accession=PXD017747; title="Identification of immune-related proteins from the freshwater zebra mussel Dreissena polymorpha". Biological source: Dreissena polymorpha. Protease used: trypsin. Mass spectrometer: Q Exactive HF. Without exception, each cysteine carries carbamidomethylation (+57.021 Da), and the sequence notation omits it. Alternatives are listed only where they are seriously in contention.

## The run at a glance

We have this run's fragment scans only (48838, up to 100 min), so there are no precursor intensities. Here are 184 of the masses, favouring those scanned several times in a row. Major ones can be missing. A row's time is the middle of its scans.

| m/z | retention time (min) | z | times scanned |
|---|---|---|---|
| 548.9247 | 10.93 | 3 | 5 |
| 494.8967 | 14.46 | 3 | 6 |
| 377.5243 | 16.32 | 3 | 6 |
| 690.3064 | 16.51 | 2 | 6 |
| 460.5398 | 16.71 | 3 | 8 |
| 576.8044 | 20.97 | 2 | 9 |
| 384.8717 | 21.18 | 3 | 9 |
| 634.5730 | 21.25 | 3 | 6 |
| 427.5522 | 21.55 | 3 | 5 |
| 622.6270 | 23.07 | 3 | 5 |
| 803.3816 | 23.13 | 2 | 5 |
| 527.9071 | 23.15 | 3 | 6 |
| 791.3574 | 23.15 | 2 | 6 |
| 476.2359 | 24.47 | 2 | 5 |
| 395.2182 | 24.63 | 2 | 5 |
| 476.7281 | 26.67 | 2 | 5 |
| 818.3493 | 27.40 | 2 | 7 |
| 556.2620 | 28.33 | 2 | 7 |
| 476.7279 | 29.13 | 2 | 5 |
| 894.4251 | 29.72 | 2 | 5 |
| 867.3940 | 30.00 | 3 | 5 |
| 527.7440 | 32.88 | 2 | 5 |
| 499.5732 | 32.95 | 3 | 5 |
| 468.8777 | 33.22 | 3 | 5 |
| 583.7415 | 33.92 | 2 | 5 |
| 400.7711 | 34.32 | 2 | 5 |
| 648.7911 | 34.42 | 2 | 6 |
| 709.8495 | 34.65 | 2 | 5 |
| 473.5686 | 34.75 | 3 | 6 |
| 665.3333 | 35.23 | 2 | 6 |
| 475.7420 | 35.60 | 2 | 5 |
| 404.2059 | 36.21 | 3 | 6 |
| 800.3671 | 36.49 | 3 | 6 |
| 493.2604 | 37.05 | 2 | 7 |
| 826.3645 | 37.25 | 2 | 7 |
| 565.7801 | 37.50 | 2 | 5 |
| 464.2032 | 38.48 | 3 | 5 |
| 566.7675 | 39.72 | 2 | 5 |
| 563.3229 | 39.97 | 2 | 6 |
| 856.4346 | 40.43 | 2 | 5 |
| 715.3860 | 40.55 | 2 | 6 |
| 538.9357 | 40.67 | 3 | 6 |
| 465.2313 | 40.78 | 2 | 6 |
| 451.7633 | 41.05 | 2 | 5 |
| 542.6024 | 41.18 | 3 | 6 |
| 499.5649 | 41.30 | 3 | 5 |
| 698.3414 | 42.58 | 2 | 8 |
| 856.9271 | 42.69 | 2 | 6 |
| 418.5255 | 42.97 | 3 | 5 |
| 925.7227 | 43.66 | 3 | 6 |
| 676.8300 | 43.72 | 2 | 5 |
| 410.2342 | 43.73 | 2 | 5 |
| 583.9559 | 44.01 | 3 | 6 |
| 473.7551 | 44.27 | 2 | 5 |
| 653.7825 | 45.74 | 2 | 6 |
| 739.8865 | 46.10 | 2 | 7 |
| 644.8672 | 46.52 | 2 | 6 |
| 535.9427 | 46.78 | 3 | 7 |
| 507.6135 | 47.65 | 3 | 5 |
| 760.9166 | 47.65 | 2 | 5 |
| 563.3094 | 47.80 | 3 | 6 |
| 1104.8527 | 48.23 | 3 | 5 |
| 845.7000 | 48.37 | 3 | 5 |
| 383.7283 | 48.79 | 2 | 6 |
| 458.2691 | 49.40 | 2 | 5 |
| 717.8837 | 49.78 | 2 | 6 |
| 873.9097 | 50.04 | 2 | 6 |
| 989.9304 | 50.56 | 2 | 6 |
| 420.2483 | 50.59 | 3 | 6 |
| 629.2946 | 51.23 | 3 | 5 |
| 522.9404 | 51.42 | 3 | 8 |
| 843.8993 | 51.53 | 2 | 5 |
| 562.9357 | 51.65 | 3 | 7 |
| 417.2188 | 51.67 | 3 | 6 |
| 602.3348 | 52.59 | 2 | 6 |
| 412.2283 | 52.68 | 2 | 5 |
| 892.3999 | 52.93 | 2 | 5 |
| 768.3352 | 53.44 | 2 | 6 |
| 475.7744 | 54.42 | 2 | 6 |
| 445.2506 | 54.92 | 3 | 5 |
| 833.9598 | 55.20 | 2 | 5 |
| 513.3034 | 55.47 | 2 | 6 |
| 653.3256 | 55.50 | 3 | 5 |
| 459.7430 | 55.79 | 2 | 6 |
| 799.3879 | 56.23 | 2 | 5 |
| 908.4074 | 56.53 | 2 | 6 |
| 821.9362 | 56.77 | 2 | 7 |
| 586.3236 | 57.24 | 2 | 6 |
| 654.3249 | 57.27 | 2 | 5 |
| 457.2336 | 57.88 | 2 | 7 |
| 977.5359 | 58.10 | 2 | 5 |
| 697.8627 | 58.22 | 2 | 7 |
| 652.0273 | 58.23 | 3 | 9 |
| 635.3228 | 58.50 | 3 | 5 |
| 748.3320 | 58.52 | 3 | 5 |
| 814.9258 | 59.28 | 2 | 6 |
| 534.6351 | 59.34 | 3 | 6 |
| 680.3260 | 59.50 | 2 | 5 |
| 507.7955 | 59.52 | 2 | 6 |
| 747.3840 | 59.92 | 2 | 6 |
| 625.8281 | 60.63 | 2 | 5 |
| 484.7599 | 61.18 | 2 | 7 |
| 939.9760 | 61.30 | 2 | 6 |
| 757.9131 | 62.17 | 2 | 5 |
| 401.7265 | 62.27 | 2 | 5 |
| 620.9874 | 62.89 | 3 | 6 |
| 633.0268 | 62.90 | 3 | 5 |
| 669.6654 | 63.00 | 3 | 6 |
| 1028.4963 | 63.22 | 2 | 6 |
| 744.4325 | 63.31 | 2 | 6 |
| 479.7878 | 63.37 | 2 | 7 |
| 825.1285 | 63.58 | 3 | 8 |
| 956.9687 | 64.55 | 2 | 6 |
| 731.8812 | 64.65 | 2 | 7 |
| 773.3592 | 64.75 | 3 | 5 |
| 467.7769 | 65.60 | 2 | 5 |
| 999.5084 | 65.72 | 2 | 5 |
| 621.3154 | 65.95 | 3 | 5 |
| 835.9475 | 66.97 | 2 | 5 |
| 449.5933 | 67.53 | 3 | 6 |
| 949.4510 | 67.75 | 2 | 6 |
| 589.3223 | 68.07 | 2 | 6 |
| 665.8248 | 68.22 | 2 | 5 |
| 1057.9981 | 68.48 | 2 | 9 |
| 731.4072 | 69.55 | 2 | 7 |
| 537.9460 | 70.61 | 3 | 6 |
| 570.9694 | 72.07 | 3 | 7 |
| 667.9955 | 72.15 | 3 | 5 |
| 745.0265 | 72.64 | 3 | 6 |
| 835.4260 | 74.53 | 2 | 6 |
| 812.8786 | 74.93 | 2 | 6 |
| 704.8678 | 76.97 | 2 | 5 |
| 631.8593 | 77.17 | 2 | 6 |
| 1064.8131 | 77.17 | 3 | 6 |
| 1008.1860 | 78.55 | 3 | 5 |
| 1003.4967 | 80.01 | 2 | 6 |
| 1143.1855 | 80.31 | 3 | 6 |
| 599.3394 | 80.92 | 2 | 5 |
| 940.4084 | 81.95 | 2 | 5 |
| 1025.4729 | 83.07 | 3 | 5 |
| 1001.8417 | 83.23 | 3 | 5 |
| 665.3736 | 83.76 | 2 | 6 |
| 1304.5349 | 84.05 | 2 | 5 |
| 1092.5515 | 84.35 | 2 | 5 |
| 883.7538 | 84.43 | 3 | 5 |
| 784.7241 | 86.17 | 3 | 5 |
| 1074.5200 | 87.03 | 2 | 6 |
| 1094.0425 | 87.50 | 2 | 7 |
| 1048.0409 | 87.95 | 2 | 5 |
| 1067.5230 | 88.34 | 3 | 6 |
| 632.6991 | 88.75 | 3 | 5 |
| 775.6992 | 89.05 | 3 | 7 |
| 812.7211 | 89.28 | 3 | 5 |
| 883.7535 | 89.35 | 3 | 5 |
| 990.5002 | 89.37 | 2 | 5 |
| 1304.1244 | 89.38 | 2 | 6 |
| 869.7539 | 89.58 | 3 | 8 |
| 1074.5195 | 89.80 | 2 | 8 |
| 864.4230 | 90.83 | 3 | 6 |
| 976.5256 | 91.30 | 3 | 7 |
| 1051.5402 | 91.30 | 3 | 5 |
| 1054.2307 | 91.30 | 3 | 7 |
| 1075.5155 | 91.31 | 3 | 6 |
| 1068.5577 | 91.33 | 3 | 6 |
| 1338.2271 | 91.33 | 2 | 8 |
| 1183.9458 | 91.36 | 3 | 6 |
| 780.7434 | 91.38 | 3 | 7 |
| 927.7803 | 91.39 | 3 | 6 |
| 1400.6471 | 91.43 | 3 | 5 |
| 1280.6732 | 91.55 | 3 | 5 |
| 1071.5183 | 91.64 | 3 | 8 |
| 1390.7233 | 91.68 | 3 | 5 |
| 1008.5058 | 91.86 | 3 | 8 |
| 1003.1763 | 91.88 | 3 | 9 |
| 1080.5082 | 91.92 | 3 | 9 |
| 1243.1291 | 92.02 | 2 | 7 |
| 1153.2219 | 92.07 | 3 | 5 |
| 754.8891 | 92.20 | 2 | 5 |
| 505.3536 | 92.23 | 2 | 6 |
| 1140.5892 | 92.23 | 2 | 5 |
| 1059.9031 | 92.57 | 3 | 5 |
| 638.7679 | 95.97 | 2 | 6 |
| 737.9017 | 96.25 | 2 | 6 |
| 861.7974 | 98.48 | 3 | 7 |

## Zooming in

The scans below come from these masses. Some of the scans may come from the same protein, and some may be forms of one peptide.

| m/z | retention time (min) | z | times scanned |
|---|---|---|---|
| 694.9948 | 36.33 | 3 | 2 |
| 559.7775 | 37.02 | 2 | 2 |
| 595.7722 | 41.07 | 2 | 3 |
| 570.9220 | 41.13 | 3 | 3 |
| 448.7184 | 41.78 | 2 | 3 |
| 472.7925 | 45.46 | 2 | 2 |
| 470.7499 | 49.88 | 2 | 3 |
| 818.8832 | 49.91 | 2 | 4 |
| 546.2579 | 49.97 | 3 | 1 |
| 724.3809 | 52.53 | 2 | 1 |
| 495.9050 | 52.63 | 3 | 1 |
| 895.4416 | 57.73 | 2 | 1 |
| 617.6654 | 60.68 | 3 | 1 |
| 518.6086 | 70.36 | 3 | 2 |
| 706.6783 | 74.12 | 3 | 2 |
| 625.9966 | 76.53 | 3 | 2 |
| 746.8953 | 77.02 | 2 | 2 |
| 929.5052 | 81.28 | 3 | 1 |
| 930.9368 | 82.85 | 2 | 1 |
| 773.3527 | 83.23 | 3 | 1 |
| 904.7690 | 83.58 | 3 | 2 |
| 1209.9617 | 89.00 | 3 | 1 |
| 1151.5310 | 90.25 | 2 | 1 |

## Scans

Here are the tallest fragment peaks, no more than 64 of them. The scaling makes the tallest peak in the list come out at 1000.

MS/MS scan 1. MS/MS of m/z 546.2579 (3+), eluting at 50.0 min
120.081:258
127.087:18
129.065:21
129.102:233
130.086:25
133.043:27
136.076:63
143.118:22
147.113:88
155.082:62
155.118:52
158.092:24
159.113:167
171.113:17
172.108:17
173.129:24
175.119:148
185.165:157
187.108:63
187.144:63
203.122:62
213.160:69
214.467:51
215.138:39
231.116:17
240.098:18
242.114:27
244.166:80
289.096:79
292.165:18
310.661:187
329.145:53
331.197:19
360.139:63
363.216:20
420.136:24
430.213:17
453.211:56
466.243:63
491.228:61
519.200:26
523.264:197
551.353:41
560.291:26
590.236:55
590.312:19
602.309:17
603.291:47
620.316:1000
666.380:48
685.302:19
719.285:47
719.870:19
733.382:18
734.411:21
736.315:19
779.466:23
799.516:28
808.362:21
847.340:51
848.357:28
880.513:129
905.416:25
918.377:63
Identified fragments:
y_1 +R: 175.119
y_4 +SFG: 466.243
y_5 +G: 523.264
y_6 +P: 620.316
y_6 2+: 310.661
b_2 +VM: 231.116
b_4 +CQ: 519.200
b_5 +A: 590.236
b_6 +E: 719.285
b_7 +Q: 847.340
b_8 +A: 918.377
y_1-NH3: 158.092
y_6-H2O: 602.309
y_6-NH3: 603.291
a_2: 203.122
PG-CO internal: 127.087
AV-CO internal: 143.118
PG internal: 155.082
AV internal: 171.113
PGS internal: 242.114
CQ internal: 289.096
QAE internal: 329.145
MCQ internal: 420.136
imm. F: 120.081
imm. C(cam): 133.043
Assignment: VMCQAEQAVPGSFGR 0.99
Source protein: NTR domain-containing protein (DPMN_172131, A0A9D4E2J1)

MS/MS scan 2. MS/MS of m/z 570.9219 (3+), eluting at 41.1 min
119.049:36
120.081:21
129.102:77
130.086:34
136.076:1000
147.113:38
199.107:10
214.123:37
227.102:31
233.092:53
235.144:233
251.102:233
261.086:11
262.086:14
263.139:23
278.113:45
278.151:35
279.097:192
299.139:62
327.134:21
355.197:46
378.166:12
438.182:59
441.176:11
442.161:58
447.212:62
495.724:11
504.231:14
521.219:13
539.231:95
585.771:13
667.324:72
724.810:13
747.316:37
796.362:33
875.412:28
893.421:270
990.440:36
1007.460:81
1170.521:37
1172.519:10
Identified fragments:
y_1 +K: 147.113
y_2 +M: 278.151
y_3 +C: 438.182
y_4 +T: 539.231
y_5 +K: 667.324
y_6 +E: 796.362
y_7 +P: 893.421
y_7 2+: 447.212
y_8 +N: 1007.460
y_8 2+: 504.231
y_9 +Y: 1170.521
y_9 2+: 585.771
y_11 2+ +DY: 724.810
b_2 +VY: 263.139
b_3 +D: 378.166
b_9: 1172.519
y_1-H2O: 129.102
y_1-NH3: 130.086
y_4-H2O: 521.219
y_7-H2O: 875.412
y_8-NH3: 990.440
y_8-NH3 2+: 495.724
a_2: 235.144
PE-CO internal: 199.107
PE internal: 227.102
YD-CO internal: 251.102
TC internal: 262.086
YN internal: 278.113
YD internal: 279.097
YY-CO internal: 299.139
YY internal: 327.134
PEK internal: 355.197
YYN internal: 441.176
YDY internal: 442.161
PEKTCM internal: 747.316
imm. Y: 136.076
Assignment: VYDYYNPEKTCMK 0.99
Source protein: NTR domain-containing protein (DPMN_172131, A0A9D4E2J1)

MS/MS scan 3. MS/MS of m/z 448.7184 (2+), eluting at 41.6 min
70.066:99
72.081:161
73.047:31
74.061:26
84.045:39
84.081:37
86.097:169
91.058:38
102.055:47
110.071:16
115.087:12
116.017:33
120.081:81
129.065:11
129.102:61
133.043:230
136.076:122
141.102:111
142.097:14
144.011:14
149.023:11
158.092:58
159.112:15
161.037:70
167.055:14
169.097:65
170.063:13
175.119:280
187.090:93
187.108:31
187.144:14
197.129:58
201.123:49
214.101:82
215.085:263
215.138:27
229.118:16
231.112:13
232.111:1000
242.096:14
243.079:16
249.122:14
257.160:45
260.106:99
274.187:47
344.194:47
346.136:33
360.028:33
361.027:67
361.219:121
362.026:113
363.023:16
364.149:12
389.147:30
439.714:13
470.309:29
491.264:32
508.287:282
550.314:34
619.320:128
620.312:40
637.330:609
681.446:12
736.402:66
Identified fragments:
y_1 +R: 175.119
y_2 +V: 274.187
y_3 +S: 361.219
y_4 +F: 508.287
y_5 +E: 637.330
y_6 +V: 736.402
b_2 +CV: 260.106
b_3 +E: 389.147
y_1-NH3: 158.092
y_2-NH3: 257.160
y_3-NH3: 344.194
y_4-NH3: 491.264
y_5-H2O: 619.320
b_2-H2O: 242.096
a_1: 133.043
a_2: 232.111
p-H2O 2+: 439.714
SV-CO internal: 159.112
SV-H2O internal: 169.097
SV internal: 187.108
VE-CO internal: 201.123
VE internal: 229.118
EFS-H2O internal: 346.136
EFS internal: 364.149
imm. V: 72.081
imm. E-H2O: 84.045
imm. E: 102.055
imm. F: 120.081
Assignment: CVEFSVR 0.99
Source protein: NTR domain-containing protein (DPMN_172131, A0A9D4E2J1)

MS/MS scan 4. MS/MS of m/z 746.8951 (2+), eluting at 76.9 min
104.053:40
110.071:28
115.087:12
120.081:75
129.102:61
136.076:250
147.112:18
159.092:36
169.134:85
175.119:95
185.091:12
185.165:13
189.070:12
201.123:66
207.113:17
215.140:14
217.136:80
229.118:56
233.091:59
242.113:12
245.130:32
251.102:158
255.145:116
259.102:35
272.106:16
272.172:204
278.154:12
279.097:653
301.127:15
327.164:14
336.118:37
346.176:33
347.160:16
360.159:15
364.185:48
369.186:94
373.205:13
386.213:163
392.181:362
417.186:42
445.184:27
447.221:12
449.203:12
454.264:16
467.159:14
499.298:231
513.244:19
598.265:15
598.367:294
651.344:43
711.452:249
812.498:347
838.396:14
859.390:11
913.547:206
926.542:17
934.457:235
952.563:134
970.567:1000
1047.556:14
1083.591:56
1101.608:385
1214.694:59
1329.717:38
Identified fragments:
y_1 +R: 175.119
y_2 +P: 272.172
y_3 +N: 386.213
y_4 +I: 499.298
y_5 +V: 598.367
y_6 +L: 711.452
y_7 +T: 812.498
y_8 +T: 913.547
y_9 +G: 970.567
y_10 +M: 1101.608
y_11 +L: 1214.694
y_12 +D: 1329.717
b_2 +YD: 279.097
b_3 +L: 392.181
y_2-NH3: 255.145
y_3-NH3: 369.186
y_9-H2O: 952.563
y_10-H2O: 1083.591
a_2: 251.102
a_3: 364.185
MG internal: 189.070
DL-CO internal: 201.123
TL internal: 215.140
LM-CO internal: 217.136
DL internal: 229.118
LM internal: 245.130
DLM internal: 360.159
GTTL internal: 373.205
imm. M: 104.053
imm. Y: 136.076
Assignment: YDLMGTTLVINPR 0.99
Source protein: NTR domain-containing protein (DPMN_172131, A0A9D4E2J1)
Probable co-eluting peptide: GSNWIPADSFLER [z=2] - b_3 259.102, b_4 445.184, y_5 651.344, y_8 934.457

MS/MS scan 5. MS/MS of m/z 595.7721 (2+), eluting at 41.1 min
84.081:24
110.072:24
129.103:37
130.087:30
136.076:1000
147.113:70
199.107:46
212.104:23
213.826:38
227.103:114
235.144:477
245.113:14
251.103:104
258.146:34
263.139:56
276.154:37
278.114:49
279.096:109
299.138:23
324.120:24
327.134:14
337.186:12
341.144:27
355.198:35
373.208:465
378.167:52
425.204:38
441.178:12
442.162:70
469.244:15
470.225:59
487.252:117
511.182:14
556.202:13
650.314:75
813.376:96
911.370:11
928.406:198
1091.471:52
Against scan 2, this peptide measures about 520.21 Da lighter. Shared peaks include scan 2's b_2, b_3 and y_1. Moved by the same mass: scan 2's y_6 to 276.154 (y_2 here), y_7 to 373.208 (y_3 here), y_8 to 487.252 (y_4 here), y_9 to 650.314 (y_5 here).
Identified fragments:
y_1 +K: 147.113
y_2 +E: 276.154
y_3 +P: 373.208
y_4 +N: 487.252
y_5 +Y: 650.314
y_6 +Y: 813.376
y_7 +D: 928.406
y_8 +Y: 1091.471
b_2 +VY: 263.139
b_3 +D: 378.167
y_1-H2O: 129.103
y_1-NH3: 130.087
y_2-H2O: 258.146
y_3-H2O: 355.198
y_4-H2O: 469.244
y_4-NH3: 470.225
y_7-NH3: 911.370
a_2: 235.144
PE-CO internal: 199.107
NP internal: 212.104
PE internal: 227.103
YD-CO internal: 251.103
YN internal: 278.114
YD internal: 279.096
YY-CO internal: 299.138
YY internal: 327.134
NPE internal: 341.144
YYN internal: 441.178
YDY internal: 442.162
DYYN internal: 556.202
imm. K-NH3: 84.081
imm. Y: 136.076
Assignment: VYDYYNPEK 0.99
Source protein: NTR domain-containing protein (DPMN_172131, A0A9D4E2J1)

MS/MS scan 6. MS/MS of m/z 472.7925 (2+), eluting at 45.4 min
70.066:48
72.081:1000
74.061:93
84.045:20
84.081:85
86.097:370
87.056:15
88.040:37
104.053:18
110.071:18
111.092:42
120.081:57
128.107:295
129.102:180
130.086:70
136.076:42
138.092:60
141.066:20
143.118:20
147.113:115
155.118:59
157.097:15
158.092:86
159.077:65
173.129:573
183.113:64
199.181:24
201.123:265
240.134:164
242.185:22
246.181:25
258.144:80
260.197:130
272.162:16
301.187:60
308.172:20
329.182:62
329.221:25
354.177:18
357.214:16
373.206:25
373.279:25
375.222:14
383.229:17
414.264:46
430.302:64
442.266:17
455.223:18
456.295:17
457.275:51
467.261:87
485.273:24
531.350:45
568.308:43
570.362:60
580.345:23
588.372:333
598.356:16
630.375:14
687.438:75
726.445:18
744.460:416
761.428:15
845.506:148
Identified fragments:
y_1 +K: 147.113
y_2 +L: 260.197
y_3 +I: 373.279
y_4 +G: 430.302
y_5 +T: 531.350
y_6 +G: 588.372
y_7 +V: 687.438
y_8 +G: 744.460
y_9 +T: 845.506
b_2 +VT: 201.123
b_3 +G: 258.144
b_4 +V: 357.214
y_1-H2O: 129.102
y_1-NH3: 130.086
y_2-H2O: 242.185
y_6-H2O: 570.362
y_8-H2O: 726.445
b_2-H2O: 183.113
b_3-H2O: 240.134
a_2: 173.129
a_4: 329.221
TG-H2O internal: 141.066
GV internal: 157.097
TG internal: 159.077
TGI internal: 272.162
GTGI internal: 329.182
imm. V: 72.081
imm. T: 74.061
imm. K-NH3: 84.081
imm. L/I: 86.097
Assignment: VTGVGTGILK 0.99
Source protein: NTR domain-containing protein (DPMN_172131, A0A9D4E2J1)

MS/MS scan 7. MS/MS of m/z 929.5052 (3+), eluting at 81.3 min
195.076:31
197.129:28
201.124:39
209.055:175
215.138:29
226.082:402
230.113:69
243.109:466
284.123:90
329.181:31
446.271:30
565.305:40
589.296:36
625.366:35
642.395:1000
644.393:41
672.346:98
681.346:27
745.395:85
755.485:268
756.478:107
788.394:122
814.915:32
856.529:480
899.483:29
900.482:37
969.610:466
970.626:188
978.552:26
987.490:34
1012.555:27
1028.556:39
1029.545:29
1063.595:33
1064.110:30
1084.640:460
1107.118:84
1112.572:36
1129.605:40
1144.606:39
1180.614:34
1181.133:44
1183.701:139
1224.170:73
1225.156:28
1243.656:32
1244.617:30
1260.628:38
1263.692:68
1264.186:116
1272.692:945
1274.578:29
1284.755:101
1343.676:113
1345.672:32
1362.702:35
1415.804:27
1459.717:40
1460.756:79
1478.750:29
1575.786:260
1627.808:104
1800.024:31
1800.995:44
Identified fragments:
y_4: 446.271
y_6 +PV: 642.395
y_7 +L: 755.485
y_8 +T: 856.529
y_9 +L: 969.610
y_10 +D: 1084.640
y_11 +V: 1183.701
y_12 +T: 1284.755
y_13 +M: 1415.804
y_17: 1800.024
y_17 2+: 900.482
y_18 2+ +R: 978.552
y_20 2+ +GI: 1063.595
y_21 2+ +S: 1107.118
y_23 2+ +SF: 1224.170
y_24 2+ +P: 1272.692
b_2 +NQ: 243.109
b_9: 987.490
y_6-NH3: 625.366
y_24-H2O 2+: 1263.692
y_24-NH3 2+: 1264.186
b_2-NH3: 226.082
b_21-H2O 2+: 1112.572
PV internal: 197.129
VT internal: 201.124
LT internal: 215.138
PSFSGI internal: 589.296
Assignment: NQPSFSGIRPSVTMTVDLTLPVSALR 0.99
Source protein: NTR domain-containing protein (DPMN_172131, A0A9D4E2J1)

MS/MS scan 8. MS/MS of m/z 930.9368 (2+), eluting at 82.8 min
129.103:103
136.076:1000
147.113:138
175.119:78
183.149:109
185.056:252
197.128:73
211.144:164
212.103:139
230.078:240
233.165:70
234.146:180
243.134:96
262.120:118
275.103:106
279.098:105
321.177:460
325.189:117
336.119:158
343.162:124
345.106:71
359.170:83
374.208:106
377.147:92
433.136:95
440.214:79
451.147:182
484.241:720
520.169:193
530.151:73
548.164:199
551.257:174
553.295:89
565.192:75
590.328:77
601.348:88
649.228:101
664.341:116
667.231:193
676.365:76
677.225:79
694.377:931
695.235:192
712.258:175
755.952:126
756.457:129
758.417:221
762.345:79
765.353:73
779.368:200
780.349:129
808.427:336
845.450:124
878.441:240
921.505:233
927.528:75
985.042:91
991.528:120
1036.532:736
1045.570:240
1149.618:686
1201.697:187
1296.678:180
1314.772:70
Identified fragments:
y_1 +K: 147.113
y_2 +S: 234.146
y_3 +S: 321.177
y_4 +Y: 484.241
y_6 +PI: 694.377
y_7 +N: 808.427
y_8 +L: 921.505
y_9 +D: 1036.532
y_10 +I: 1149.618
y_11 +F: 1296.678
b_3 +DGY: 336.119
b_4 +D: 451.147
b_5 +N: 565.192
b_6 +F: 712.258
y_1-H2O: 129.103
y_6-H2O: 676.365
b_4-H2O: 433.136
b_5-NH3: 548.164
b_6-NH3: 695.235
PI-CO internal: 183.149
PI internal: 211.144
NP internal: 212.103
DN internal: 230.078
NF internal: 262.120
YD internal: 279.098
LNP internal: 325.189
DLN internal: 343.162
PIY internal: 374.208
DNF internal: 377.147
DLNP internal: 440.214
imm. Y: 136.076
Assignment: DGYDNFIDLNPIYSSK 0.99
Source protein: NTR domain-containing protein (DPMN_172131, A0A9D4E2J1)

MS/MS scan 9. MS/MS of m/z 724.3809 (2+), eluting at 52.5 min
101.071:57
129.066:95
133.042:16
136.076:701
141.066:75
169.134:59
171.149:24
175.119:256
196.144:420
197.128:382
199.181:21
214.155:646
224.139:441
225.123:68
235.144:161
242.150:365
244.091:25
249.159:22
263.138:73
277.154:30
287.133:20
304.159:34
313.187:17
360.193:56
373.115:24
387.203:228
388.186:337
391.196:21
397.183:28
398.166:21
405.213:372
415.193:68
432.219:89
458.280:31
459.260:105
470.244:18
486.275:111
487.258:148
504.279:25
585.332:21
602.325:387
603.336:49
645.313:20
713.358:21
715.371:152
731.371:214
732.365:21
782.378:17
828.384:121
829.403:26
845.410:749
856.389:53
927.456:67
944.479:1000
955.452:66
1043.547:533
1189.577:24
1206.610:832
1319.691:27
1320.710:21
Identified fragments:
y_1 +R: 175.119
y_2 +E: 304.159
y_3 +Q: 432.219
y_5 +GI: 602.325
y_6 +E: 731.371
y_7 +N: 845.410
y_8 +V: 944.479
y_9 +V: 1043.547
y_10 +Y: 1206.610
y_11 +L: 1319.691
b_2 +QL: 242.150
b_3 +Y: 405.213
b_4 +V: 504.279
y_2-NH3: 287.133
y_3-NH3: 415.193
y_6-H2O: 713.358
y_7-NH3: 828.384
y_8-NH3: 927.456
y_10-NH3: 1189.577
b_2-H2O: 224.139
b_2-NH3: 225.123
b_3-H2O: 387.203
b_3-NH3: 388.186
b_4-H2O: 486.275
b_4-NH3: 487.258
b_7-NH3: 829.403
a_1: 101.071
a_2: 214.155
p-H2O 2+: 715.371
YV-CO internal: 235.144
NE internal: 244.091
LY-CO internal: 249.159
YV internal: 263.138
LY internal: 277.154
VVN internal: 313.187
imm. Y: 136.076
Assignment: QLYVVNEGIQER 0.99
Source protein: NTR domain-containing protein (DPMN_172131, A0A9D4E2J1)

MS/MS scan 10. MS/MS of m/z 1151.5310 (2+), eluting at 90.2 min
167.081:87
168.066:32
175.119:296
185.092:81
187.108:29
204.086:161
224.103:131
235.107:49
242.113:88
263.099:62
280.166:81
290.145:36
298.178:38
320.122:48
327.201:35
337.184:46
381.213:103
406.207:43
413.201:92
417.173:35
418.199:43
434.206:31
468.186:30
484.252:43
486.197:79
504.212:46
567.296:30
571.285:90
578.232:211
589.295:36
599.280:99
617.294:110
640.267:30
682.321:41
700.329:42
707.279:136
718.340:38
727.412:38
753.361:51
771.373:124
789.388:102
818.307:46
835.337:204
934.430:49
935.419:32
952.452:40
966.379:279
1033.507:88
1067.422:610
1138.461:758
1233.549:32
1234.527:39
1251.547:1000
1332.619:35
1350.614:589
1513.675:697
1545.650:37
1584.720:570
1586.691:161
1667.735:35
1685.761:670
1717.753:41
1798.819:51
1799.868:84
Identified fragments:
y_1 +R: 175.119
y_2 +D: 290.145
y_3 +Q: 418.199
y_4 +C: 578.232
y_5 +E: 707.279
y_6 +Q: 835.337
y_7 +M: 966.379
y_8 +T: 1067.422
y_9 +A: 1138.461
y_10 +L: 1251.547
y_11 +V: 1350.614
y_12 +Y: 1513.675
y_13 +A: 1584.720
y_14 +T: 1685.761
y_15 +L: 1798.819
b_2 +DF: 263.099
b_3 +G: 320.122
b_4 +P: 417.173
b_5 +S: 504.212
b_6 +L: 617.294
b_7 +T: 718.340
b_8 +A: 789.388
b_9 +Y: 952.452
y_6-NH3: 818.307
y_10-H2O: 1233.549
y_10-NH3: 1234.527
y_11-H2O: 1332.619
y_14-H2O: 1667.735
b_5-H2O: 486.197
b_6-H2O: 599.280
b_7-H2O: 700.329
b_8-H2O: 771.373
b_9-H2O: 934.430
b_10-H2O: 1033.507
a_2: 235.107
a_6: 589.295
PS-H2O internal: 167.081
PS internal: 185.092
GPS-H2O internal: 224.103
GPS internal: 242.113
PSL-H2O internal: 280.166
PSL internal: 298.178
Assignment: DFGPSLTAYVLATMQECQDR 0.99
Source protein: NTR domain-containing protein (DPMN_172131, A0A9D4E2J1)

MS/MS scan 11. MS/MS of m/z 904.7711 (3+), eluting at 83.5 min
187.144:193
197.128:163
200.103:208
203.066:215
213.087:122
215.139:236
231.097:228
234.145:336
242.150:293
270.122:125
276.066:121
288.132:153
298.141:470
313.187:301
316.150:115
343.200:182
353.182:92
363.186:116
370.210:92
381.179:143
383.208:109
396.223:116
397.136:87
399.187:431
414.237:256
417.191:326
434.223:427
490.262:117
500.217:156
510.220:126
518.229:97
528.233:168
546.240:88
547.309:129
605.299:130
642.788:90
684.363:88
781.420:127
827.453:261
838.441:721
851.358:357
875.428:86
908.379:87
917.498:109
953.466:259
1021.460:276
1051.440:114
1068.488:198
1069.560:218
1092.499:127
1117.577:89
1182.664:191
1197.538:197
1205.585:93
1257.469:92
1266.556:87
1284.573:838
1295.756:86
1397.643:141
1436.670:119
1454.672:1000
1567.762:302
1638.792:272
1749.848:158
Identified fragments:
y_2 +SK: 234.145
y_3 +E: 363.186
y_4 +A: 434.223
y_5 +I: 547.309
y_6 +H: 684.363
y_7 +P: 781.420
y_8 +G: 838.441
y_9 +D: 953.466
y_10 +D: 1068.488
y_11 +E: 1197.538
y_12 +S: 1284.573
y_12 2+: 642.788
y_13 +I: 1397.643
y_14 +G: 1454.672
y_15 +I: 1567.762
y_16 +A: 1638.792
b_2 +DS: 203.066
b_3 +I: 316.150
b_5 +TE: 546.240
y_12-H2O: 1266.556
y_14-H2O: 1436.670
b_3-H2O: 298.141
b_4-H2O: 399.187
b_5-H2O: 528.233
IT-CO internal: 187.144
IT-H2O internal: 197.128
QA internal: 200.103
TE-H2O internal: 213.087
IT internal: 215.139
TE internal: 231.097
IQ internal: 242.150
WT-H2O internal: 270.122
WT internal: 288.132
IQA internal: 313.187
QAIG internal: 370.210
TIQA internal: 414.237
Assignment: DSITEWTIQAIGISEDDGPHIAESK 0.99
Source protein: NTR domain-containing protein (DPMN_172131, A0A9D4E2J1)

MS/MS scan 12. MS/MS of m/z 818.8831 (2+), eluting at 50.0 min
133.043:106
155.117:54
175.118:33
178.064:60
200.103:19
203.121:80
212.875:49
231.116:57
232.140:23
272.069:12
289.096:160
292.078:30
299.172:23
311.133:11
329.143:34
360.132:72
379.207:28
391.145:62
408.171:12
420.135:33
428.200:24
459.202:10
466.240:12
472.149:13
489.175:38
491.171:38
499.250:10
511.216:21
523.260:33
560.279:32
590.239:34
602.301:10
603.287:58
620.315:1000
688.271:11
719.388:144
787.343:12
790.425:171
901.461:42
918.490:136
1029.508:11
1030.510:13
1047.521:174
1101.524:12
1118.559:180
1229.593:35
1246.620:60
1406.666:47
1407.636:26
Same neutral mass as scan 1, at another charge and at about the same time. Recurring here: that scan's b_2, b_5, y_1, y_4, y_5 and y_6.
Identified fragments:
y_1 +R: 175.118
y_2 +G: 232.140
y_3 +F: 379.207
y_4 +S: 466.240
y_5 +G: 523.260
y_6 +P: 620.315
y_7 +V: 719.388
y_8 +A: 790.425
y_9 +Q: 918.490
y_10 +E: 1047.521
y_11 +A: 1118.559
y_12 +Q: 1246.620
y_13 +C: 1406.666
b_2 +VM: 231.116
b_3 +C: 391.145
b_5 +QA: 590.239
y_6-H2O: 602.301
y_6-NH3: 603.287
y_9-NH3: 901.461
y_10-H2O: 1029.508
y_10-NH3: 1030.510
y_11-NH3: 1101.524
y_12-NH3: 1229.593
a_2: 203.121
QA internal: 200.103
CQ internal: 289.096
MC internal: 292.078
QAV internal: 299.172
QAE-H2O internal: 311.133
QAE internal: 329.143
CQA internal: 360.132
MCQ internal: 420.135
CQAE internal: 489.175
MCQA internal: 491.171
imm. C(cam): 133.043
Assignment: VMCQAEQAVPGSFGR 0.99
Source protein: NTR domain-containing protein (DPMN_172131, A0A9D4E2J1)

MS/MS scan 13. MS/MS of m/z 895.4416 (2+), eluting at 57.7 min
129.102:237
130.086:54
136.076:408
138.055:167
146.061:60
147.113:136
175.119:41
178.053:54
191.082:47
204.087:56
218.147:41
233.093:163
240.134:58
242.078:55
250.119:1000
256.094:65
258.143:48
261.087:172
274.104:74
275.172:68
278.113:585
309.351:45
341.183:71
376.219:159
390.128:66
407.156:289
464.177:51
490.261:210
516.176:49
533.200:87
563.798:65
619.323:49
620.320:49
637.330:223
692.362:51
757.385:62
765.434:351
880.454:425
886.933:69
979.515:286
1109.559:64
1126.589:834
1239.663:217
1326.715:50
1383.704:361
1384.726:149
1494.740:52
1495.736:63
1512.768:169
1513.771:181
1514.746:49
Identified fragments:
y_1 +K: 147.113
y_2 +A: 218.147
y_3 +G: 275.172
y_4 +T: 376.219
y_5 +N: 490.261
y_6 +F: 637.330
y_8 +DK: 880.454
y_9 +V: 979.515
y_10 +F: 1126.589
y_10 2+: 563.798
y_11 +I: 1239.663
y_12 +S: 1326.715
y_13 2+ +G: 692.362
y_14 +E: 1512.768
b_2 +NY: 278.113
b_3 +E: 407.156
b_4 +G: 464.177
y_1-H2O: 129.102
y_1-NH3: 130.086
y_3-NH3: 258.143
y_6-H2O: 619.323
y_10-NH3: 1109.559
y_14-NH3: 1495.736
b_2-NH3: 261.087
b_3-NH3: 390.128
b_5-H2O: 533.200
a_2: 250.119
p-NH3 2+: 886.933
EGS-H2O internal: 256.094
EGS internal: 274.104
imm. Y: 136.076
y_14 iso1: 1513.771
Assignment: NYEGSIFVDKFNTGAK 0.99
Source protein: Vitellinogen open beta-sheet domain-containing protein (DPMN_057004, A0A9D4CVN4)

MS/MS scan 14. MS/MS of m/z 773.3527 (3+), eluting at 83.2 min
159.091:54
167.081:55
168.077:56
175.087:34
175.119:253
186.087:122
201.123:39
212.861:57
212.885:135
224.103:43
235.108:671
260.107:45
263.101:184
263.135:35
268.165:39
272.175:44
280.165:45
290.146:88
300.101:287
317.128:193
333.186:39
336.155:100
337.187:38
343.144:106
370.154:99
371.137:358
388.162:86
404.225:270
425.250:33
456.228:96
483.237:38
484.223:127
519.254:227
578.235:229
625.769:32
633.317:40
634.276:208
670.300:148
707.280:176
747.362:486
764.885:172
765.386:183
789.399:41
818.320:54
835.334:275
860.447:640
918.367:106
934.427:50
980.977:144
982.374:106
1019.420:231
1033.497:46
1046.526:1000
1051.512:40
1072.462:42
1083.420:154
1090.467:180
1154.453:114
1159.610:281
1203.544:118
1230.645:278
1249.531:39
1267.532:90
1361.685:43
Against scan 10, the neutral mass is about 15.99 Da heavier. Shared peaks include scan 10's b_2, y_1, y_2, y_4, y_5 and y_6. Shifted by that mass: scan 10's y_7 to 982.374, y_8 to 1083.420, y_9 to 1154.453, y_10 to 1267.532.
Identified fragments:
y_1 +R: 175.119
y_2 +D: 290.146
y_4 +CQ: 578.235
y_5 +E: 707.280
y_6 +Q: 835.334
y_7 +M[Oxidation]: 982.374
y_8 +T: 1083.420
y_9 +A: 1154.453
y_10 +L: 1267.532
y_10 2+: 634.276
b_2 +DF: 263.101
b_10: 1051.512
y_6-NH3: 818.320
y_7-CH4SO: 918.367
y_8-CH4SO: 1019.420
y_10-CH4SO: 1203.544
y_10-H2O: 1249.531
y_10-NH3 2+: 625.769
b_9-H2O: 934.427
b_10-H2O: 1033.497
a_2: 235.108
TAY internal: 336.155
Assignment: DFGPSLTAYVLATM[Oxidation]QECQDR 0.99
Source protein: NTR domain-containing protein (DPMN_172131, A0A9D4E2J1)

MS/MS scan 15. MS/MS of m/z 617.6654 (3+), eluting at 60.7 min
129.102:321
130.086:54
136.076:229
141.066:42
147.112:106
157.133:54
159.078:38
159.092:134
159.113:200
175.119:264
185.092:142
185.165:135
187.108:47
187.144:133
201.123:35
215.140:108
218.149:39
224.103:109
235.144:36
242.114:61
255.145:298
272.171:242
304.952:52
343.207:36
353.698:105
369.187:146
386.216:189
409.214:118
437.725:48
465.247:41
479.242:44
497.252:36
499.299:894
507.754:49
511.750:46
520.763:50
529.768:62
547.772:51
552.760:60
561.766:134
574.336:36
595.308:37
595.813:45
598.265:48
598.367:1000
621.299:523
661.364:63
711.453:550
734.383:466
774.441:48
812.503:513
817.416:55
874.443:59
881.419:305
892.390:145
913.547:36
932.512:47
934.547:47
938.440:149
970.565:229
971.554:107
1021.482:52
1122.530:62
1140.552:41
Compared with scan 4, the neutral mass is about 358.20 Da heavier. Recurring here: scan 4's y_2, y_3, y_4, y_5, y_6, y_7, y_8 and y_9.
Identified fragments:
y_1 +R: 175.119
y_2 +P: 272.171
y_3 +N: 386.216
y_4 +I: 499.299
y_5 +V: 598.367
y_6 +L: 711.453
y_7 +T: 812.503
y_8 +T: 913.547
y_9 +G: 970.565
b_2 +SV: 187.108
b_3 +R: 343.207
b_5 +YD: 621.299
b_6 +L: 734.383
b_7 +M[Oxidation]: 881.419
b_8 +G: 938.440
y_2-NH3: 255.145
y_3-NH3: 369.187
b_7-CH4SO: 817.416
b_8-CH4SO: 874.443
b_9-H2O: 1021.482
b_10-H2O: 1122.530
b_10-H2O 2+: 561.766
a_2: 159.113
GT-H2O internal: 141.066
GT internal: 159.078
TL-CO internal: 187.144
TL internal: 215.140
imm. Y: 136.076
Assignment: SVRYDLM[Oxidation]GTTLVINPR 0.99
Source protein: NTR domain-containing protein (DPMN_172131, A0A9D4E2J1)

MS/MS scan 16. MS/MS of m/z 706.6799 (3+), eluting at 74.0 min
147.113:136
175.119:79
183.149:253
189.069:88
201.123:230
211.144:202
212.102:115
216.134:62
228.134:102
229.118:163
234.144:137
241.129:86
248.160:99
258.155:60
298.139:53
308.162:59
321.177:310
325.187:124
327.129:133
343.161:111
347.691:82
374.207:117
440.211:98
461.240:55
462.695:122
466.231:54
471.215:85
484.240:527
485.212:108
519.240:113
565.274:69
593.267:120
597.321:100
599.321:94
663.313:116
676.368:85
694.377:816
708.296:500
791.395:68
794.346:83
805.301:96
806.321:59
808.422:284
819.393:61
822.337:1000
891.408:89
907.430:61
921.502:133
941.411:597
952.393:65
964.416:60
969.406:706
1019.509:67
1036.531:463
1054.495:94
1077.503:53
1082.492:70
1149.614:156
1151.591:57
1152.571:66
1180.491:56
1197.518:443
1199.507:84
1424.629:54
Relative to scan 8, this peptide measures about 257.16 Da heavier. Shared peaks include scan 8's y_2, y_3, y_4, y_6, y_7, y_8, y_9 and y_10. Moved by the same mass: scan 8's b_3 to 593.267 (b_5 here), b_4 to 708.296 (b_6 here), b_5 to 822.337 (b_7 here), b_6 to 969.406 (b_8 here).
Identified fragments:
y_1 +K: 147.113
y_2 +S: 234.144
y_3 +S: 321.177
y_4 +Y: 484.240
y_5 +I: 597.321
y_6 +P: 694.377
y_6 2+: 347.691
y_7 +N: 808.422
y_8 +L: 921.502
y_9 +D: 1036.531
y_10 +I: 1149.614
b_2 +TR: 258.155
b_5 +DGY: 593.267
b_6 +D: 708.296
b_7 +N: 822.337
b_8 +F: 969.406
b_8 2+: 485.212
b_9 +I: 1082.492
b_10 +D: 1197.518
y_2-H2O: 216.134
y_4-H2O: 466.231
y_6-H2O: 676.368
y_7-NH3: 791.395
y_9-NH3: 1019.509
b_2-NH3: 241.129
b_10-NH3: 1180.491
a_5: 565.274
a_7: 794.346
a_8: 941.411
a_9: 1054.495
PI-CO internal: 183.149
ID-CO internal: 201.123
PI internal: 211.144
NP internal: 212.102
LN internal: 228.134
ID internal: 229.118
LNP internal: 325.187
DLN internal: 343.161
PIY internal: 374.207
DLNP internal: 440.211
PIYS internal: 461.240
Assignment: TRDGYDNFIDLNPIYSSK 0.99
Source protein: NTR domain-containing protein (DPMN_172131, A0A9D4E2J1)

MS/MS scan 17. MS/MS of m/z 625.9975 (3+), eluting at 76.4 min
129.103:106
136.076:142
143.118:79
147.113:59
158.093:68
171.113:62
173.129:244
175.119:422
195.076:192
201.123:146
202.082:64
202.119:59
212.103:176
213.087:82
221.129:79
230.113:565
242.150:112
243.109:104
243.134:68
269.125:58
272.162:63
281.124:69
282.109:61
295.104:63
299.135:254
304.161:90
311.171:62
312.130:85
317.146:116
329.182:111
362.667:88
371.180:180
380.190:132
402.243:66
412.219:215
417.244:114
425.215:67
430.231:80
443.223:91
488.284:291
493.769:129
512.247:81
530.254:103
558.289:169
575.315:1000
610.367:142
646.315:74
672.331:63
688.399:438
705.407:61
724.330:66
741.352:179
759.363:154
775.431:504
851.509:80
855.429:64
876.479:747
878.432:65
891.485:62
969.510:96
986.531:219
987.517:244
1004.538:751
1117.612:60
Identified fragments:
y_1 +R: 175.119
y_2 +E: 304.161
y_3 +L: 417.244
y_4 +A: 488.284
y_5 +S: 575.315
y_6 +I: 688.399
y_7 +S: 775.431
y_8 +T: 876.479
y_9 +Q: 1004.538
y_10 +I: 1117.612
b_2 +TQ: 230.113
b_3 +S: 317.146
b_4 +I: 430.231
b_5 +Q: 558.289
b_6 +N: 672.331
b_7 +S: 759.363
y_1-NH3: 158.093
y_9-H2O: 986.531
y_9-NH3: 987.517
y_9-H2O 2+: 493.769
b_2-H2O: 212.103
b_2-NH3: 213.087
b_3-H2O: 299.135
b_4-H2O: 412.219
b_7-H2O: 741.352
b_8-NH3: 855.429
a_2: 202.119
SI-CO internal: 173.129
SI internal: 201.123
NS internal: 202.082
IQ internal: 242.150
QN internal: 243.109
LE internal: 243.134
ISA internal: 272.162
QSI-H2O internal: 311.171
QSI internal: 329.182
SIQN internal: 443.223
Assignment: TQSIQNSIQTSISALER 0.99
Source protein: NTR domain-containing protein (DPMN_172131, A0A9D4E2J1)

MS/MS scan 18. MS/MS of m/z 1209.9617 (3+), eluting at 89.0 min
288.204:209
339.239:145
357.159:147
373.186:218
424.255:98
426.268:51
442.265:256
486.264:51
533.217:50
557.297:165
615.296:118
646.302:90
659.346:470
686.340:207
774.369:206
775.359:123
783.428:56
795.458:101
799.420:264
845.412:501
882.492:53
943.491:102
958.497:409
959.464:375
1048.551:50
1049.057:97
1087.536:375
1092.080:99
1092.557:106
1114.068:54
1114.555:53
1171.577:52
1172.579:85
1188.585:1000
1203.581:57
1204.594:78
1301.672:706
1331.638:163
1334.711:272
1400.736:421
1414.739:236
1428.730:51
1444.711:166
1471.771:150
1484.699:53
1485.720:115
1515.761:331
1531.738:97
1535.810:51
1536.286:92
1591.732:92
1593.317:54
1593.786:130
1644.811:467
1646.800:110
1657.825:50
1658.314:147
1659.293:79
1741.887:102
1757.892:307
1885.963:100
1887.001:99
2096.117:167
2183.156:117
Identified fragments:
y_2 +IR: 288.204
y_5 +NQE: 659.346
y_6 +D: 774.369
y_7 +A: 845.412
y_8 +I: 958.497
y_9 +E: 1087.536
y_10 +T: 1188.585
y_11 +I: 1301.672
y_12 +V: 1400.736
y_13 +D: 1515.761
y_23 2+: 1334.711
y_24 2+ +C: 1414.739
y_26 2+ +EI: 1535.810
y_27 2+ +D: 1593.317
y_28 2+ +E: 1657.825
y_30 2+ +AE: 1757.892
b_19 2+: 1114.555
y_10-NH3: 1171.577
b_18-NH3 2+: 1048.551
PIK internal: 339.239
SPIK internal: 426.268
b_18-NH3 2+ iso1: 1049.057
y_28 2+ iso1: 1658.314
Assignment: LAEEDEICPFEISPIKIKDVITEIADNQEIR 0.90
Source protein: NTR domain-containing protein (DPMN_172131, A0A9D4E2J1)

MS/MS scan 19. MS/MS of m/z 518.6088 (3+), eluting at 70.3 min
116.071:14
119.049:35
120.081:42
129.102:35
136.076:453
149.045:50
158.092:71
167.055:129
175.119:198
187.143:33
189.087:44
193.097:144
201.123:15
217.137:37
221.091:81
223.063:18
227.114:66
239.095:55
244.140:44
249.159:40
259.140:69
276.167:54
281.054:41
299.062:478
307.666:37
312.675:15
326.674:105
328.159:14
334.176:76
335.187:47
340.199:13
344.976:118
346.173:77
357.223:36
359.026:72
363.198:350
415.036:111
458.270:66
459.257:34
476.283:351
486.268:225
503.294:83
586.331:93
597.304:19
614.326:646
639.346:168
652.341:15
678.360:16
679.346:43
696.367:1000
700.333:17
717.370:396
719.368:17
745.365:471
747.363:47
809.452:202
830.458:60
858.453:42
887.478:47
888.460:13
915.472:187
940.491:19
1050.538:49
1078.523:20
Identified fragments:
y_1 +R: 175.119
y_2 +T: 276.167
y_3 +S: 363.198
y_4 +L: 476.283
y_5 +Y: 639.346
y_6 +G: 696.367
y_7 +L: 809.452
y_8 +M: 940.491
b_2 +SR: 244.140
b_3 +I: 357.223
b_4 +E: 486.268
b_5 +Q: 614.326
b_5 2+: 307.666
b_6 +M: 745.365
b_7 +L: 858.453
b_8 +G: 915.472
y_1-NH3: 158.092
y_2-NH3: 259.140
y_3-NH3: 346.173
y_4-H2O: 458.270
y_4-NH3: 459.257
y_6-H2O: 678.360
y_6-NH3: 679.346
y_9-H2O: 1050.538
b_2-NH3: 227.114
b_3-NH3: 340.199
b_5-NH3: 597.304
a_5: 586.331
a_6: 717.370
a_7: 830.458
a_8: 887.478
ST internal: 189.087
GY-CO internal: 193.097
LS internal: 201.123
GY internal: 221.091
LGY internal: 334.176
imm. Y: 136.076
Assignment: SRIEQMLGYLSTR 0.99
Source protein: NTR domain-containing protein (DPMN_172131, A0A9D4E2J1)

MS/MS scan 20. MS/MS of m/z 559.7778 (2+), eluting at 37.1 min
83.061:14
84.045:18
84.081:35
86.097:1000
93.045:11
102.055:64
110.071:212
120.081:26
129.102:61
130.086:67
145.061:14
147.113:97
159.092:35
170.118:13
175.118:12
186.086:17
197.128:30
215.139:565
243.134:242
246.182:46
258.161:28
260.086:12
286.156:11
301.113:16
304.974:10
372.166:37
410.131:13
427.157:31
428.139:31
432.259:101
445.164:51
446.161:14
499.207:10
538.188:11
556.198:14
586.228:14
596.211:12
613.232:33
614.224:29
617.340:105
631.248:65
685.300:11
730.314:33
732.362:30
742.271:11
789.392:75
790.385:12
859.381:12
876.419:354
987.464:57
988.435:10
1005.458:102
Identified fragments:
y_1 +K: 147.113
y_2 +V: 246.182
y_3 +W: 432.259
y_5 +GQ: 617.340
y_6 +D: 732.362
y_7 +G: 789.392
y_8 +S: 876.419
y_9 +E: 1005.458
b_2 +IE: 243.134
y_1-H2O: 129.102
y_1-NH3: 130.086
y_8-NH3: 859.381
y_9-H2O: 987.464
y_9-NH3: 988.435
a_2: 215.139
SG internal: 145.061
GQ internal: 186.086
WV-CO internal: 258.161
SGD internal: 260.086
WV internal: 286.156
DGQ internal: 301.113
GQW internal: 372.166
imm. E-H2O: 84.045
imm. K-NH3: 84.081
imm. L/I: 86.097
imm. E: 102.055
imm. W: 159.092
Assignment: IESGDGQWVK 0.99
Source protein: NTR domain-containing protein (DPMN_172131, A0A9D4E2J1)

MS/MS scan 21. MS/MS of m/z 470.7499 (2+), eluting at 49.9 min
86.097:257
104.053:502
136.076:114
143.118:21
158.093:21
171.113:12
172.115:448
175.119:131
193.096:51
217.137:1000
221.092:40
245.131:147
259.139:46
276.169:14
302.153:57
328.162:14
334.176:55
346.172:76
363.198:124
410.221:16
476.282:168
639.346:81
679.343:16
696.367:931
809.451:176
Relative to scan 19, the neutral mass is about 613.32 Da lighter. Shared peaks include scan 19's y_1, y_2, y_3, y_4, y_5, y_6 and y_7. Moved by the same mass: that scan's b_7 to 245.131 (b_2 here), b_8 to 302.153 (b_3 here).
Identified fragments:
y_1 +R: 175.119
y_2 +T: 276.169
y_3 +S: 363.198
y_4 +L: 476.282
y_5 +Y: 639.346
y_6 +G: 696.367
y_7 +L: 809.451
b_2 +ML: 245.131
b_3 +G: 302.153
y_1-NH3: 158.093
y_2-NH3: 259.139
y_3-NH3: 346.172
y_6-NH3: 679.343
a_2: 217.137
LG-CO internal: 143.118
LG internal: 171.113
GY-CO internal: 193.096
GY internal: 221.092
LGY internal: 334.176
imm. L/I: 86.097
imm. M: 104.053
imm. Y: 136.076
Assignment: MLGYLSTR 0.99
Source protein: NTR domain-containing protein (DPMN_172131, A0A9D4E2J1)

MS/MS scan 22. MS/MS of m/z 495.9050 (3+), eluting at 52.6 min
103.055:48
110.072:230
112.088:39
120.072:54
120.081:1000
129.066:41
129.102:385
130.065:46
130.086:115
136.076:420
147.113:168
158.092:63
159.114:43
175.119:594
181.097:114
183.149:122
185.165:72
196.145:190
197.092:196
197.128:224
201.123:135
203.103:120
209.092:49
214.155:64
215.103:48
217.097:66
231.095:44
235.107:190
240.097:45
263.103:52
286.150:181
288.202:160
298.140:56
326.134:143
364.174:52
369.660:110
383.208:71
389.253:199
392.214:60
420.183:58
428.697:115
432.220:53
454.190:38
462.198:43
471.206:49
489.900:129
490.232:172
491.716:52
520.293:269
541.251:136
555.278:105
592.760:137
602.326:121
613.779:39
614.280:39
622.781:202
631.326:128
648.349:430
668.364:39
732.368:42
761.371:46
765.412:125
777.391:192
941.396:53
Relative to scan 9, this peptide measures about 37.95 Da heavier. Recurring here: that scan's y_1, y_3 and y_5.
Identified fragments:
y_1 +R: 175.119
y_3 +QE: 432.220
y_5 +GI: 602.326
y_8 2+ +VNE[Cation:Ca]: 491.716
y_9 2+ +V: 541.251
y_10 2+ +Y: 622.781
b_8: 941.396
y_1-NH3: 158.092
y_2-H2O: 286.150
y_10-H2O 2+: 613.779
a_2: 214.155
p-H2O 3+: 489.900
p-NH3 3+: 490.232
imm. R-NH3: 112.088
imm. Y: 136.076
y_10-H2O 2+ iso1: 614.280
Assignment: QLYVVNEGIQER and a calcium ion in place of two protons (+37.947 Da), position not fixed by the fragments 0.90
Source protein: NTR domain-containing protein (DPMN_172131, A0A9D4E2J1)

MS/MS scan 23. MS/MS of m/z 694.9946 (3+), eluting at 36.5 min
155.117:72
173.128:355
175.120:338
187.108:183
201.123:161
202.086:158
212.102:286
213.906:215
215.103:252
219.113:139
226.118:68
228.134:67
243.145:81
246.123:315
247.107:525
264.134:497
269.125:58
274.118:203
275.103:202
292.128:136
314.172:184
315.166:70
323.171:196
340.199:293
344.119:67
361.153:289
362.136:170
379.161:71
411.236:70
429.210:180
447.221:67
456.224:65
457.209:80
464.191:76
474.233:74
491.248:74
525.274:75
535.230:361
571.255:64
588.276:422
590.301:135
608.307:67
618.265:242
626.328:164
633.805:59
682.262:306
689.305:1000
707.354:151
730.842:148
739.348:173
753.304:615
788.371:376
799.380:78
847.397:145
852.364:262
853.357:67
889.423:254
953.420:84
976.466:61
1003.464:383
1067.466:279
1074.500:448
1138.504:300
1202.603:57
Identified fragments:
y_1 +R: 175.120
y_3 +CE: 464.191
y_4 +A: 535.230
y_5 +M[Oxidation]: 682.262
y_6 +A: 753.304
y_7 +V: 852.364
y_8 +T: 953.420
y_9 +N: 1067.466
y_10 +A: 1138.504
y_11 2+ +K: 633.805
y_13 2+ +PN: 739.348
b_2 +QY: 292.128
b_3 +S: 379.161
y_5-CH4SO: 618.265
y_6-CH4SO: 689.305
y_7-CH4SO: 788.371
y_8-CH4SO: 889.423
y_9-CH4SO: 1003.464
y_10-CH4SO: 1074.500
y_11-CH4SO: 1202.603
y_13-CH4SO 2+: 707.354
y_13-NH3 2+: 730.842
b_2-H2O: 274.118
b_2-NH3: 275.103
b_3-H2O: 361.153
b_3-NH3: 362.136
b_4-H2O: 474.233
b_5-H2O: 588.276
b_7-H2O: 799.380
a_2: 264.134
SIN internal: 315.166
PNK internal: 340.199
PNKA internal: 411.236
PNKANT internal: 626.328
Assignment: QYSINPNKANTVAM[Oxidation]ACER 0.99
Source protein: NTR domain-containing protein (DPMN_172131, A0A9D4E2J1)

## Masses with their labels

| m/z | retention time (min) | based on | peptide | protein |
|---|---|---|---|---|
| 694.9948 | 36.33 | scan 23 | QYSINPNKANTVAM[Oxidation]ACER | NTR domain-containing protein (A0A9D4E2J1) |
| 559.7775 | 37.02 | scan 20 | IESGDGQWVK | NTR domain-containing protein (A0A9D4E2J1) |
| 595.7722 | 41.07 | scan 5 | VYDYYNPEK | NTR domain-containing protein (A0A9D4E2J1) |
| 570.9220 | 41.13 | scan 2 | VYDYYNPEKTCMK | NTR domain-containing protein (A0A9D4E2J1) |
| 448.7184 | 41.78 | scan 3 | CVEFSVR | NTR domain-containing protein (A0A9D4E2J1) |
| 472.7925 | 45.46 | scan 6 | VTGVGTGILK | NTR domain-containing protein (A0A9D4E2J1) |
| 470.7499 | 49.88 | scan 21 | MLGYLSTR | NTR domain-containing protein (A0A9D4E2J1) |
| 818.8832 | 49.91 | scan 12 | VMCQAEQAVPGSFGR | NTR domain-containing protein (A0A9D4E2J1) |
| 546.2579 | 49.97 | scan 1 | VMCQAEQAVPGSFGR | NTR domain-containing protein (A0A9D4E2J1) |
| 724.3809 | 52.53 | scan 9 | QLYVVNEGIQER | NTR domain-containing protein (A0A9D4E2J1) |
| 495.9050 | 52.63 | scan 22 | QLYVVNEGIQER with a calcium ion in place of two protons (+37.947 Da); the site is not settled | NTR domain-containing protein (A0A9D4E2J1) |
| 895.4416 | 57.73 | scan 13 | NYEGSIFVDKFNTGAK | Vitellinogen open beta-sheet domain-containing protein (A0A9D4CVN4) |
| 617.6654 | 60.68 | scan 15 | SVRYDLM[Oxidation]GTTLVINPR | NTR domain-containing protein (A0A9D4E2J1) |
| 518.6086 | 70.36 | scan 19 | SRIEQMLGYLSTR | NTR domain-containing protein (A0A9D4E2J1) |
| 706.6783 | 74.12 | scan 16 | TRDGYDNFIDLNPIYSSK | NTR domain-containing protein (A0A9D4E2J1) |
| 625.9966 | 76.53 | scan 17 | TQSIQNSIQTSISALER | NTR domain-containing protein (A0A9D4E2J1) |
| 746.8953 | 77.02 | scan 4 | YDLMGTTLVINPR | NTR domain-containing protein (A0A9D4E2J1) |
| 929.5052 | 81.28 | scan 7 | NQPSFSGIRPSVTMTVDLTLPVSALR | NTR domain-containing protein (A0A9D4E2J1) |
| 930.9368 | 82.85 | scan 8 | DGYDNFIDLNPIYSSK | NTR domain-containing protein (A0A9D4E2J1) |
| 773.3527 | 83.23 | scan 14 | DFGPSLTAYVLATM[Oxidation]QECQDR | NTR domain-containing protein (A0A9D4E2J1) |
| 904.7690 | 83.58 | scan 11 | DSITEWTIQAIGISEDDGPHIAESK | NTR domain-containing protein (A0A9D4E2J1) |
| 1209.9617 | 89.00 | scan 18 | LAEEDEICPFEISPIKIKDVITEIADNQEIR | NTR domain-containing protein (A0A9D4E2J1) |
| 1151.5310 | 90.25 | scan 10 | DFGPSLTAYVLATMQECQDR | NTR domain-containing protein (A0A9D4E2J1) |

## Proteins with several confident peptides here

- Scans 1, 2, 3, 4, 5, 6, 7, 8, 9, 10, 11, 12, 14, 15, 16, 17, 18, 19, 20, 21, 22 and 23: 19 peptides of NTR domain-containing protein (DPMN_172131, A0A9D4E2J1). These scans cover residues 810-834, 943-954, 979-1004, 1113-1195, 1322-1331, 1361-1370, 1378-1408, 1452-1458, 1545-1575 and 1708-1723 of its 1747 residues.